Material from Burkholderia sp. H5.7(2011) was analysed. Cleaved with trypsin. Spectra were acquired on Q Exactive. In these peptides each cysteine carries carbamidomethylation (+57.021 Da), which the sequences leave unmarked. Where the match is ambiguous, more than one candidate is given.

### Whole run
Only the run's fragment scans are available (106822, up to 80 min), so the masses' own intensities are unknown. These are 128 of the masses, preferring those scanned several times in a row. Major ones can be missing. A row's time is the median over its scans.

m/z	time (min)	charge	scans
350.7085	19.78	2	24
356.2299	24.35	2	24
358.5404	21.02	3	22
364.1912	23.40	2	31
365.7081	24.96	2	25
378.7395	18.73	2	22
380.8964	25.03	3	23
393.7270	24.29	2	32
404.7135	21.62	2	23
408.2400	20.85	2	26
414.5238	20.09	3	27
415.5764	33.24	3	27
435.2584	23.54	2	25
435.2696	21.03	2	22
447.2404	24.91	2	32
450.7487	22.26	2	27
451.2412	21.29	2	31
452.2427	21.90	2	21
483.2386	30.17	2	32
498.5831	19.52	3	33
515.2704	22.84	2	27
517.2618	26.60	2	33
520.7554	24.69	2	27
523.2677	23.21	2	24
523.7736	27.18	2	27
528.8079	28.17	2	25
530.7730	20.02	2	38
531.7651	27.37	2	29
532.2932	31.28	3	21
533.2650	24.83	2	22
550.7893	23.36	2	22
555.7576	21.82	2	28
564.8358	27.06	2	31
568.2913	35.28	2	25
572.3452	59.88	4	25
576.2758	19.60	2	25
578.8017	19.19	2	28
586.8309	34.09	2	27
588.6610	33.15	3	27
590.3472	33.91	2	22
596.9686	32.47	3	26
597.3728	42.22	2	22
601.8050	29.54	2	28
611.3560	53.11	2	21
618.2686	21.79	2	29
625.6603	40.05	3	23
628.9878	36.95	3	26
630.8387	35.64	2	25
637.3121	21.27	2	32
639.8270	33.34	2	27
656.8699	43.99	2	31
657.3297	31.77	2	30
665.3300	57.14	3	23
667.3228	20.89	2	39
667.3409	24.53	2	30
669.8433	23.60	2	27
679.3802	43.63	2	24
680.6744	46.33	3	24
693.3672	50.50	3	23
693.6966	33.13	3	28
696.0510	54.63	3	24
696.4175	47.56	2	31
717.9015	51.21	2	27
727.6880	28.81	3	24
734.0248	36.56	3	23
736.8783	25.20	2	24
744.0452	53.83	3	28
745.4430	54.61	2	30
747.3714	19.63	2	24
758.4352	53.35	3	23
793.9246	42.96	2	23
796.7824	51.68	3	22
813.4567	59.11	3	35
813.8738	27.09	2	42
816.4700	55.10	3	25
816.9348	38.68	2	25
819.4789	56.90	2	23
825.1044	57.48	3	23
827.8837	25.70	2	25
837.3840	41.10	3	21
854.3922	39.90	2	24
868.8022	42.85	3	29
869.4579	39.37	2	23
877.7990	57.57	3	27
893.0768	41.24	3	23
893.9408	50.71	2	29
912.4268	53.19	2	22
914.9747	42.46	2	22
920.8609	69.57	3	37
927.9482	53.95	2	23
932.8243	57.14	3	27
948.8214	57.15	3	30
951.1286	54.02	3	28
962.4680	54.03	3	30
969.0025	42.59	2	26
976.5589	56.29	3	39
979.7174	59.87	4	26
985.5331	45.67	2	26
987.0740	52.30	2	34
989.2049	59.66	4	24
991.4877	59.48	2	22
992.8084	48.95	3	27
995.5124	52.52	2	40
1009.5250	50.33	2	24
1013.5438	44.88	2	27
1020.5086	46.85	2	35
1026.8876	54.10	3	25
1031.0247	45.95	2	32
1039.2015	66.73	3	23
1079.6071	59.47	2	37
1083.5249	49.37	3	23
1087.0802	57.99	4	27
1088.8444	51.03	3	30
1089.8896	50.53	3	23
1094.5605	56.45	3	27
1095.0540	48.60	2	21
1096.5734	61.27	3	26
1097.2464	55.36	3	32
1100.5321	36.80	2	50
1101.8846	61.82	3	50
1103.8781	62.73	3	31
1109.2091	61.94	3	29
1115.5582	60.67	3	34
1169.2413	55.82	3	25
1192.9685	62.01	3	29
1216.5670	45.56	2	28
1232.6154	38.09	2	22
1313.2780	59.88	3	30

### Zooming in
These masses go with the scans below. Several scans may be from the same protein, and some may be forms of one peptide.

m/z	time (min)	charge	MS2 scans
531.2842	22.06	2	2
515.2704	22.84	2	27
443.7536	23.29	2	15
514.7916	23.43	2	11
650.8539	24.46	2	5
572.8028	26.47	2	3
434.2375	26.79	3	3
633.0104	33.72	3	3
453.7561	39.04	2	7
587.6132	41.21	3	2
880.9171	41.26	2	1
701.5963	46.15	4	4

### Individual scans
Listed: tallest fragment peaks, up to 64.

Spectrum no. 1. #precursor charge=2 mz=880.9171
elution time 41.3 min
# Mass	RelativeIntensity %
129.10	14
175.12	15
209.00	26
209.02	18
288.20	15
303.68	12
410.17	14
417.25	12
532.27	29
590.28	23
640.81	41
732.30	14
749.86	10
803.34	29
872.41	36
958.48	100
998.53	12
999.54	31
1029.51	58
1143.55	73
Proposed peptide: FDFAHNAPLTDDEIR - very strong, 99%
From: Alanine--tRNA ligase (alaS, A0A102KBI7, Burkholderia ubonensis)
Annotated peaks: y1 at 175.12, y2 at 288.20, b3 at 410.17, y3 at 417.25, y4 at 532.27, y11²⁺ at 640.81, b6 at 732.30, y13²⁺ at 749.86, b7 at 803.34, precursor-NH3²⁺ at 872.41, y8 at 958.48, y9 at 1029.51, y10 at 1143.55

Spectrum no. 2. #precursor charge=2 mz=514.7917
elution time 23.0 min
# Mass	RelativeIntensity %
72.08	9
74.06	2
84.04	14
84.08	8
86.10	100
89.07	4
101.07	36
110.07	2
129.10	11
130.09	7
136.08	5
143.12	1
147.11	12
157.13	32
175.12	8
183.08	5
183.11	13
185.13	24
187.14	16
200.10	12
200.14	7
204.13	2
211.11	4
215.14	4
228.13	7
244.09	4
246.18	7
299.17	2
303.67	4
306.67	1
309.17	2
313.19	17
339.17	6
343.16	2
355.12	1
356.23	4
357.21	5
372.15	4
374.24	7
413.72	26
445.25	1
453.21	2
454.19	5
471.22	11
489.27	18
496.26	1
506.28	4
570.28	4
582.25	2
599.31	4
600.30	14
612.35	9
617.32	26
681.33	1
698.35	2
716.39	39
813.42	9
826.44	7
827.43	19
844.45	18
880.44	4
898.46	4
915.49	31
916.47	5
Proposed peptide: IAQVQDQVK - very strong, 99%
From: Alanine--tRNA ligase (alaS, A0A102KBI7, Burkholderia ubonensis)
Annotated peaks: Imm-V at 72.08, Imm-Q-NH3 at 84.04, Imm-K-NH3 at 84.08, Imm-L/I at 86.10, Imm-Q at 101.07, y1-H2O at 129.10, y1-NH3 at 130.09, y1 at 147.11, a2 at 157.13, b2 at 185.13, AQ internal at 200.10, QV-CO internal at 200.14, QV internal at 228.13, QD internal at 244.09, y2 at 246.18, AQV internal at 299.17, y5²⁺ at 309.17, b3 at 313.19, VQD internal at 343.16, y3-H2O at 356.23, y3-NH3 at 357.21, QDQ internal at 372.15, y3 at 374.24, y7-H2O²⁺ at 413.72, QVQD internal at 471.22, y4 at 489.27, y5-H2O at 599.31, y5-NH3 at 600.30, y5 at 617.32, y6 at 716.39, y7-H2O at 826.44, y7-NH3 at 827.43, y7 at 844.45, y8-NH3 at 898.46, y8 at 915.49

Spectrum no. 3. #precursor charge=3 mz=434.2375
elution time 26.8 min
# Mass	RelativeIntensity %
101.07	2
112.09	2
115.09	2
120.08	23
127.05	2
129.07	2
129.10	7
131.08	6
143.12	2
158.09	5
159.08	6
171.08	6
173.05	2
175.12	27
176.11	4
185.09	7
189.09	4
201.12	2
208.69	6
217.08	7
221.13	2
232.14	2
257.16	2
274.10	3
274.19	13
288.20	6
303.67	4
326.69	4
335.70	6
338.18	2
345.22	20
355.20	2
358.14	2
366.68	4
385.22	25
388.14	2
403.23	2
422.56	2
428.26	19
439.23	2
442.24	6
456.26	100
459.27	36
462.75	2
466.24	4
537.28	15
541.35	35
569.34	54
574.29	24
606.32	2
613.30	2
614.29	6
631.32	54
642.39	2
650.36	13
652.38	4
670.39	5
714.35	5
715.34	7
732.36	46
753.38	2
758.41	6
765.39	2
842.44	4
Proposed peptide: RVEAITGDNAVR - very strong, 99%
From: Alanine--tRNA ligase (alaS, A0A102KBI7, Burkholderia ubonensis)
Annotated peaks: Imm-R-NH3 at 112.09, b2-NH3²⁺ at 120.08, TG-CO internal at 131.08, y1-NH3 at 158.09, TG internal at 159.08, GD internal at 173.05, y1 at 175.12, y2-NH3 at 257.16, TGD internal at 274.10, y2 at 274.19, b6-H2O²⁺ at 326.69, b6²⁺ at 335.70, y3 at 345.22, b7-H2O²⁺ at 355.20, GDNA internal at 358.14, y7²⁺ at 366.68, b3 at 385.22, TGDN internal at 388.14, a4 at 428.26, b4-NH3 at 439.23, y4-NH3 at 442.24, b4 at 456.26, y4 at 459.27, a5 at 541.35, b5 at 569.34, y5 at 574.29, y6-H2O at 613.30, y6-NH3 at 614.29, y6 at 631.32, a6 at 642.39, b6-H2O at 652.38, b6 at 670.39, y7-H2O at 714.35, y7-NH3 at 715.34, y7 at 732.36, b8 at 842.44
Probable second peptide in the scan: TDLAQYR (2+), giving b2 at 217.08, y2 at 338.18, y3 at 466.24, y4 at 537.28, y5 at 650.36, y6 at 765.39

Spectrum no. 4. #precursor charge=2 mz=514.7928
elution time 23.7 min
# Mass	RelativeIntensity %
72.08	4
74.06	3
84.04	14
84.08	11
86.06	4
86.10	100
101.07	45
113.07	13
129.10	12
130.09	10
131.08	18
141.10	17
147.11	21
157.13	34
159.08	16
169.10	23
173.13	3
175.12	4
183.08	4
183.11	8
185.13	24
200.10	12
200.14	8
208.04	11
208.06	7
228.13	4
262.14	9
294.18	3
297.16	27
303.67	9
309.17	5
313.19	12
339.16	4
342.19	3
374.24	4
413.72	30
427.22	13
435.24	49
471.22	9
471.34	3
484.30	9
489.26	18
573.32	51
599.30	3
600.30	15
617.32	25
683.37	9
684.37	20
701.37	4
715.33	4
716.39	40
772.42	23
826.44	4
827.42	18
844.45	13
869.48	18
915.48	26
The same precursor as scan 2. The peaks in common include that scan's y1, y3, y4, y5, y5²⁺, y6, y7 and y8.
Proposed peptide: IAQVQDQVK - very strong, 99%
From: Alanine--tRNA ligase (alaS, A0A102KBI7, Burkholderia ubonensis)
Annotated peaks: Imm-V at 72.08, Imm-Q-NH3 at 84.04, Imm-K-NH3 at 84.08, Imm-L/I at 86.10, Imm-Q at 101.07, y1-H2O at 129.10, y1-NH3 at 130.09, y1 at 147.11, a2 at 157.13, b2 at 185.13, AQ internal at 200.10, QV-CO internal at 200.14, QV internal at 228.13, y5²⁺ at 309.17, b3 at 313.19, y3 at 374.24, y7-H2O²⁺ at 413.72, QVQD internal at 471.22, y4 at 489.26, y5-H2O at 599.30, y5-NH3 at 600.30, y5 at 617.32, y6 at 716.39, y7-H2O at 826.44, y7-NH3 at 827.42, y7 at 844.45, y8 at 915.48

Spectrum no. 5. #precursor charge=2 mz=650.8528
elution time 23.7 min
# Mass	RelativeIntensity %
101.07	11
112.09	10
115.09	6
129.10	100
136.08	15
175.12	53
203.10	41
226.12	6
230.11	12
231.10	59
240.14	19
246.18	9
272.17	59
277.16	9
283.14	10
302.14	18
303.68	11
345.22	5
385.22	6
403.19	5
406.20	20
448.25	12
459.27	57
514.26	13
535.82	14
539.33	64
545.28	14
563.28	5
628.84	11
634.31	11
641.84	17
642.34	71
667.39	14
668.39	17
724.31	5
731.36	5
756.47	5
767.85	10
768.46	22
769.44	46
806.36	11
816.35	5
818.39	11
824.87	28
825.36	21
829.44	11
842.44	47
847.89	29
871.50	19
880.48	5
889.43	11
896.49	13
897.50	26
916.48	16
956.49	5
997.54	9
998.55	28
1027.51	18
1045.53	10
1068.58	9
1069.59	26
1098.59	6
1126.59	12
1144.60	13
Same neutral mass as scan 3, in a different charge state, but 3 min earlier. Recurring here: that scan's b3, b8, y1, y3 and y4.
Proposed peptide: RVEAITGDNAVR - very strong, 99%
From: Alanine--tRNA ligase (alaS, A0A102KBI7, Burkholderia ubonensis)
Annotated peaks: Imm-R-NH3 at 112.09, y1 at 175.12, y3 at 345.22, b3 at 385.22, y4 at 459.27, b10²⁺ at 514.26, precursor-H2O²⁺ at 641.84, precursor-NH3²⁺ at 642.34, b8 at 842.44, y9 at 916.48, b9 at 956.49, b10 at 1027.51, y10 at 1045.53, a11 at 1098.59, b11 at 1126.59, y11 at 1144.60

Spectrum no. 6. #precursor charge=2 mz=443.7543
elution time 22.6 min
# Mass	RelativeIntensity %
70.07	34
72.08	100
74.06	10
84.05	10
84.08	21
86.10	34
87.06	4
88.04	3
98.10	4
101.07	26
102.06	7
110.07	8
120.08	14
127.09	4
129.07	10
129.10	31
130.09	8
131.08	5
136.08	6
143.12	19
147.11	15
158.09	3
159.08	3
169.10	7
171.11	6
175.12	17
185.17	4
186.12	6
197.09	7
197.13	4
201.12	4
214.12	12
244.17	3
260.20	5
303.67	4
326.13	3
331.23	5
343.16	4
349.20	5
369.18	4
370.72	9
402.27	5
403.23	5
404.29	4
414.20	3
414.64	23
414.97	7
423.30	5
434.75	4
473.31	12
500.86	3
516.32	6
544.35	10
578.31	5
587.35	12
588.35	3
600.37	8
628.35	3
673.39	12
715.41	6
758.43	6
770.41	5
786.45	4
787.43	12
Proposed peptide: VNEAAAALK - very strong, 99%
From: Alanine--tRNA ligase (alaS, A0A102KBI7, Burkholderia ubonensis)
Annotated peaks: Imm-V at 72.08, Imm-E-H2O at 84.05, Imm-K-NH3 at 84.08, Imm-L/I at 86.10, Imm-N at 87.06, Imm-E at 102.06, y1-H2O at 129.10, y1-NH3 at 130.09, y1 at 147.11, a2 at 186.12, b2-NH3 at 197.09, b2 at 214.12, y2 at 260.20, b3-NH3 at 326.13, y3 at 331.23, b3 at 343.16, y4 at 402.27, b4 at 414.20, precursor-H2O²⁺ at 434.75, y5 at 473.31, y6 at 544.35, y7 at 673.39, y8-NH3 at 770.41, y8 at 787.43

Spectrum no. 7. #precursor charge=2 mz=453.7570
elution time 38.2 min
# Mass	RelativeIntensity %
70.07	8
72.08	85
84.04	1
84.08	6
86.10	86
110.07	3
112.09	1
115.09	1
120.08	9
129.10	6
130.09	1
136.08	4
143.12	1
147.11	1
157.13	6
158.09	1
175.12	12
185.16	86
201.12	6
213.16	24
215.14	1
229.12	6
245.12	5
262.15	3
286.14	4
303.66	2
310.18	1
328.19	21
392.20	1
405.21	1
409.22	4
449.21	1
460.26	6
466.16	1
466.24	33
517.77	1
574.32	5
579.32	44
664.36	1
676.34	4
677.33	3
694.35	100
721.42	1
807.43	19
Proposed peptide: VLDLGFSR - very strong, 99%
From: Alanine--tRNA ligase (alaS, A0A102KBI7, Burkholderia ubonensis)
Annotated peaks: Imm-V at 72.08, Imm-L/I at 86.10, Imm-R-NH3 at 112.09, Imm-F at 120.08, y1-NH3 at 158.09, y1 at 175.12, a2 at 185.16, LD-CO internal at 201.12, b2 at 213.16, LD internal at 229.12, y2-NH3 at 245.12, y2 at 262.15, DLG internal at 286.14, b3-H2O at 310.18, b3 at 328.19, y3-NH3 at 392.20, LGFS internal at 405.21, y3 at 409.22, y4-NH3 at 449.21, y4 at 466.24, y5 at 579.32, y6-H2O at 676.34, y6-NH3 at 677.33, y6 at 694.35, y7 at 807.43

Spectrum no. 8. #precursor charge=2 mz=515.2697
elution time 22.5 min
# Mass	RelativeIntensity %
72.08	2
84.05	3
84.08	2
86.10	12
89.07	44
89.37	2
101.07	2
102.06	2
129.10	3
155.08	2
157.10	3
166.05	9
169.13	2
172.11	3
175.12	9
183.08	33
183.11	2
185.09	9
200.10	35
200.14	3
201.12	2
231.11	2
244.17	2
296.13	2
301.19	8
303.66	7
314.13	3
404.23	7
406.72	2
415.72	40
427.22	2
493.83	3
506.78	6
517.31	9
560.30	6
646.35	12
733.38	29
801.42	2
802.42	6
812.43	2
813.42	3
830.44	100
Proposed peptide: AQPSELTQR - very strong, 99%
From: Alanine--tRNA ligase (alaS, A0A102KBI7, Burkholderia ubonensis)
Annotated peaks: Imm-E-H2O at 84.05, Imm-L/I at 86.10, Imm-Q at 101.07, Imm-E at 102.06, PS-CO internal at 157.10, a2 at 172.11, y1 at 175.12, b2-NH3 at 183.08, PS internal at 185.09, b2 at 200.10, PSE-H2O internal at 296.13, PSE internal at 314.13, y3 at 404.23, y7-H2O²⁺ at 406.72, y7²⁺ at 415.72, PSEL internal at 427.22, y4 at 517.31, y5 at 646.35, y6 at 733.38, y7-H2O at 812.43, y7-NH3 at 813.42, y7 at 830.44

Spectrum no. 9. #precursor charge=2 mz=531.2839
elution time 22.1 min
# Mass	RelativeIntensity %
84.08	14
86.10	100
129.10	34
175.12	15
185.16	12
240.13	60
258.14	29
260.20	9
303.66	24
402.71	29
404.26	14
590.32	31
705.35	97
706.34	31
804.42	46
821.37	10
Proposed peptide: GSLVDADKTR - very strong, 99%
From: Alanine--tRNA ligase (alaS, A0A102KBI7, Burkholderia ubonensis)
Annotated peaks: Imm-K-NH3 at 84.08, Imm-L/I at 86.10, y1 at 175.12, b3-H2O at 240.13, b3 at 258.14, y7²⁺ at 402.71, y3 at 404.26, y5 at 590.32, y6 at 705.35, y7 at 804.42

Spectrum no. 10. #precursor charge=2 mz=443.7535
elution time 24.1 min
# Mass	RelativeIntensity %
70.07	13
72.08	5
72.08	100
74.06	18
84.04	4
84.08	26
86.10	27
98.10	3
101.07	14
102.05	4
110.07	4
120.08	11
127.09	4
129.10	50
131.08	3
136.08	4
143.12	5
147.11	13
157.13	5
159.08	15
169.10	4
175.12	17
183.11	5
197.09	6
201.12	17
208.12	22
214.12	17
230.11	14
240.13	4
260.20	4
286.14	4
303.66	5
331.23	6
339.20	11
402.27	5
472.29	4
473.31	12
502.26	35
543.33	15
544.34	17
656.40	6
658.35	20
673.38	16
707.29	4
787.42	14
The same precursor as scan 6. Recurring here: that scan's y1, y2, y3, y4, y5, y6, y7 and y8.
Proposed peptide: VNEAAAALK - very strong, 99%
From: Alanine--tRNA ligase (alaS, A0A102KBI7, Burkholderia ubonensis)
Annotated peaks: Imm-V at 72.08, Imm-E-H2O at 84.04, Imm-K-NH3 at 84.08, Imm-L/I at 86.10, Imm-E at 102.05, y1-H2O at 129.10, y1 at 147.11, b2-NH3 at 197.09, b2 at 214.12, y2 at 260.20, y3 at 331.23, y4 at 402.27, y5 at 473.31, y6 at 544.34, y7 at 673.38, y8 at 787.42

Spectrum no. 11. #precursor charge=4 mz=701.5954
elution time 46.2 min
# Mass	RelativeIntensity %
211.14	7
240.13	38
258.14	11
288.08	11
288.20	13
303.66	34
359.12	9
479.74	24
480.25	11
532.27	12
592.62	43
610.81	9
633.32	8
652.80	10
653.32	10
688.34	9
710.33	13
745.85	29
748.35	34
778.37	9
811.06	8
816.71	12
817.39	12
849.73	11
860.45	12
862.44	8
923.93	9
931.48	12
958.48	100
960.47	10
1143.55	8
Relative to scan 1, the neutral mass is about 1042.53 Da heavier. Shared peaks include scan 1's y2, y4, y8 and y10.
Proposed peptide: GSLVDADKTRFDFAHNAPLTDDEIR - strong, 90%
From: Alanine--tRNA ligase (alaS, A0A102KBI7, Burkholderia ubonensis)
Annotated peaks: PL internal at 211.14, b3-H2O at 240.13, b3 at 258.14, y2 at 288.20, y8²⁺ at 479.74, y4 at 532.27, b12²⁺ at 653.32, y6 at 748.35, y8 at 958.48, y10 at 1143.55

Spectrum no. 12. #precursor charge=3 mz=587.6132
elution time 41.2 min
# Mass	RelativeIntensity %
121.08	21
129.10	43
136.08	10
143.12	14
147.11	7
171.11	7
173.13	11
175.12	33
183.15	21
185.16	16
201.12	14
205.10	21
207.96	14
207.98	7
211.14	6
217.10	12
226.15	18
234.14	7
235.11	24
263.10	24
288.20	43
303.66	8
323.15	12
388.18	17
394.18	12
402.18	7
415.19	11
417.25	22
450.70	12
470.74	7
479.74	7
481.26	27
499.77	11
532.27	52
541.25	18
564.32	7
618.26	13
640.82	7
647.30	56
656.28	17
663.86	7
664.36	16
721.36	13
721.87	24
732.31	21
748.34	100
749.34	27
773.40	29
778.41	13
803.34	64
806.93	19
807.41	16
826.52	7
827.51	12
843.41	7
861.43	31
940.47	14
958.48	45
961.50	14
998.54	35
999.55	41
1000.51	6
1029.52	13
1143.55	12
Same neutral mass as scan 1, at another charge and at about the same time. The peaks in common include that scan's y1, y2, y3, y4, y8, y9, y10 and y11²⁺.
Proposed peptide: FDFAHNAPLTDDEIR - very strong, 99%
From: Alanine--tRNA ligase (alaS, A0A102KBI7, Burkholderia ubonensis)
Annotated peaks: y1 at 175.12, PL-CO internal at 183.15, PL internal at 211.14, a2 at 235.11, b2 at 263.10, y2 at 288.20, AHN internal at 323.15, AHNA internal at 394.18, b7²⁺ at 402.18, y3 at 417.25, b8²⁺ at 450.70, y8-H2O²⁺ at 470.74, y8²⁺ at 479.74, y4 at 532.27, b5 at 618.26, y11²⁺ at 640.82, y5 at 647.30, b6 at 732.31, y6 at 748.34, b7 at 803.34, y7-H2O at 843.41, y7 at 861.43, y8-H2O at 940.47, y8 at 958.48, y9 at 1029.52, y10 at 1143.55

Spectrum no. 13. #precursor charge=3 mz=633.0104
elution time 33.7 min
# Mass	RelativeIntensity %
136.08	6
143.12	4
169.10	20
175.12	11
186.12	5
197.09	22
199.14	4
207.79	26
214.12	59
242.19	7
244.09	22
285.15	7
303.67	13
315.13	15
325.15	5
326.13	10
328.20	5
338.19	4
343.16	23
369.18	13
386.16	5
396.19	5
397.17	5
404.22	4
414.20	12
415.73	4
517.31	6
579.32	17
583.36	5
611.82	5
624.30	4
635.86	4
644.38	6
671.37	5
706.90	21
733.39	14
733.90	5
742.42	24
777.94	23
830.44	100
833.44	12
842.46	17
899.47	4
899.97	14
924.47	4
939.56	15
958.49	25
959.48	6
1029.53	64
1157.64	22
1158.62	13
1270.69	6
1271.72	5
Against scan 8, the neutral mass is about 867.48 Da heavier. Recurring here: scan 8's y1, y3, y4, y6, y7 and y7²⁺.
Proposed peptide: VNEAAAALKAQPSELTQR - very strong, 99%
From: Alanine--tRNA ligase (alaS, A0A102KBI7, Burkholderia ubonensis)
Annotated peaks: y1 at 175.12, a2 at 186.12, b2-NH3 at 197.09, b2 at 214.12, LK internal at 242.19, NE internal at 244.09, AAAA internal at 285.15, NEA internal at 315.13, b3-H2O at 325.15, b3-NH3 at 326.13, KAQ internal at 328.20, b3 at 343.16, b4-H2O at 396.19, b4-NH3 at 397.17, y3 at 404.22, b4 at 414.20, y7²⁺ at 415.73, y4 at 517.31, y10²⁺ at 579.32, y11²⁺ at 635.86, y12²⁺ at 671.37, y13²⁺ at 706.90, y6 at 733.39, y14-NH3²⁺ at 733.90, y14²⁺ at 742.42, y15²⁺ at 777.94, y7 at 830.44, y16-H2O²⁺ at 833.44, y16²⁺ at 842.46, y17²⁺ at 899.47, y8 at 958.49, y9 at 1029.53, y10 at 1157.64, y11 at 1270.69

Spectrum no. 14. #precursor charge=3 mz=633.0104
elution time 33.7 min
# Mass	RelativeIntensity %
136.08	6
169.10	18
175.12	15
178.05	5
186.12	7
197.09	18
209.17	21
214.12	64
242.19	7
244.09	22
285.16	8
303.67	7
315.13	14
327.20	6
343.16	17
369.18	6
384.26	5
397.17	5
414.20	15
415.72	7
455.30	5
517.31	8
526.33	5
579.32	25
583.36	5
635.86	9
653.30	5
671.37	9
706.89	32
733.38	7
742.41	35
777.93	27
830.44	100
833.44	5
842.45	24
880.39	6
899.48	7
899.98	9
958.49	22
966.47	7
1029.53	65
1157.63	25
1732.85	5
The same precursor as scan 13 and at about the same time. Shared peaks include that scan's y10²⁺, y11²⁺, y12²⁺, y13²⁺, y14²⁺, y15²⁺, y16²⁺ and y17²⁺.
Proposed peptide: VNEAAAALKAQPSELTQR - very strong, 99%
From: Alanine--tRNA ligase (alaS, A0A102KBI7, Burkholderia ubonensis)
Annotated peaks: y1 at 175.12, a2 at 186.12, b2-NH3 at 197.09, b2 at 214.12, LK internal at 242.19, NE internal at 244.09, AAAA internal at 285.16, NEA internal at 315.13, AAAL internal at 327.20, b3 at 343.16, AALK internal at 384.26, b4-NH3 at 397.17, b4 at 414.20, y7²⁺ at 415.72, y4 at 517.31, y10²⁺ at 579.32, y11²⁺ at 635.86, y12²⁺ at 671.37, y13²⁺ at 706.89, y6 at 733.38, y14²⁺ at 742.41, y15²⁺ at 777.93, y7 at 830.44, y16-H2O²⁺ at 833.44, y16²⁺ at 842.45, y17²⁺ at 899.48, y17²⁺ 13C at 899.98, y8 at 958.49, y9 at 1029.53, y10 at 1157.63

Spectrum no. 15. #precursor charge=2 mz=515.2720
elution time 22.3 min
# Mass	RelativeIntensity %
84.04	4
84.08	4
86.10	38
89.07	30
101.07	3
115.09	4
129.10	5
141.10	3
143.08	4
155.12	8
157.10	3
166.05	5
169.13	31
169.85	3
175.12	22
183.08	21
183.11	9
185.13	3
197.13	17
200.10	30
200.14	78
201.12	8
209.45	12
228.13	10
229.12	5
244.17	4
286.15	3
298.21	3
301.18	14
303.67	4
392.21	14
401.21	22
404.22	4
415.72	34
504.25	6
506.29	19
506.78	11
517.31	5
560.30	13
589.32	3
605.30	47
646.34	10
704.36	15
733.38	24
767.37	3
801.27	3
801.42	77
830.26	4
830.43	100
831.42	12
The same precursor as scan 8 and at about the same time. Recurring here: that scan's b2, y1, y3, y4, y5, y6, y7 and y7²⁺.
Proposed peptide: AQPSELTQR - very strong, 99%
From: Alanine--tRNA ligase (alaS, A0A102KBI7, Burkholderia ubonensis)
Annotated peaks: Imm-E-H2O at 84.04, Imm-L/I at 86.10, Imm-Q at 101.07, y1 at 175.12, b2-NH3 at 183.08, b2 at 200.10, y2-NH3 at 286.15, y3 at 404.22, y7²⁺ at 415.72, y4 at 517.31, y5 at 646.34, y6 at 733.38, y7 at 830.43

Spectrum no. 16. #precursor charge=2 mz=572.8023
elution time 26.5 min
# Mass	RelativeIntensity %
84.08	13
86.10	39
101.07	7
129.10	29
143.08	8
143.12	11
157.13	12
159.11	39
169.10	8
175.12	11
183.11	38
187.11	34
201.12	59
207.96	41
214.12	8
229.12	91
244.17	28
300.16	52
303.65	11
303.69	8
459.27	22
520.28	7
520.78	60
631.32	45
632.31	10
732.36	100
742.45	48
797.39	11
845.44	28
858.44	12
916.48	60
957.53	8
Relative to scan 3, this peptide measures about 156.10 Da lighter. The peaks in common include that scan's y1, y4, y6 and y7. Moved by the same mass: scan 3's b3 to 229.12 (b2 here), b4 to 300.16 (b3 here).
Proposed peptide: VEAITGDNAVR - very strong, 99%
From: Alanine--tRNA ligase (alaS, A0A102KBI7, Burkholderia ubonensis)
Annotated peaks: Imm-L/I at 86.10, y1 at 175.12, a2 at 201.12, b2 at 229.12, b3 at 300.16, y4 at 459.27, y6 at 631.32, y7 at 732.36, y9 at 916.48

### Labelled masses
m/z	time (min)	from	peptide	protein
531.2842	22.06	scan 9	GSLVDADKTR	alaS
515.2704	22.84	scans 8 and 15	AQPSELTQR	alaS
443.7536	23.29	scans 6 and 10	VNEAAAALK	alaS
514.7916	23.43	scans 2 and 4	IAQVQDQVK	alaS
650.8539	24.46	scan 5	RVEAITGDNAVR	alaS
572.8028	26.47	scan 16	VEAITGDNAVR	alaS
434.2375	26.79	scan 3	RVEAITGDNAVR	alaS
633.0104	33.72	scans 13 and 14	VNEAAAALKAQPSELTQR	alaS
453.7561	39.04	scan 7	VLDLGFSR	alaS
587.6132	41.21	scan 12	FDFAHNAPLTDDEIR	alaS
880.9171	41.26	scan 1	FDFAHNAPLTDDEIR	alaS
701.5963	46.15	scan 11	GSLVDADKTRFDFAHNAPLTDDEIR	alaS

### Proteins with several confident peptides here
- Scans 1, 2, 3, 4, 5, 6, 7, 8, 9, 10, 11, 12, 13, 14, 15 and 16: 10 peptides of Alanine--tRNA ligase (alaS, A0A102KBI7, Burkholderia ubonensis). These scans cover residues 586-610, 655-662, 693-704 and 713-739 of its 874 residues.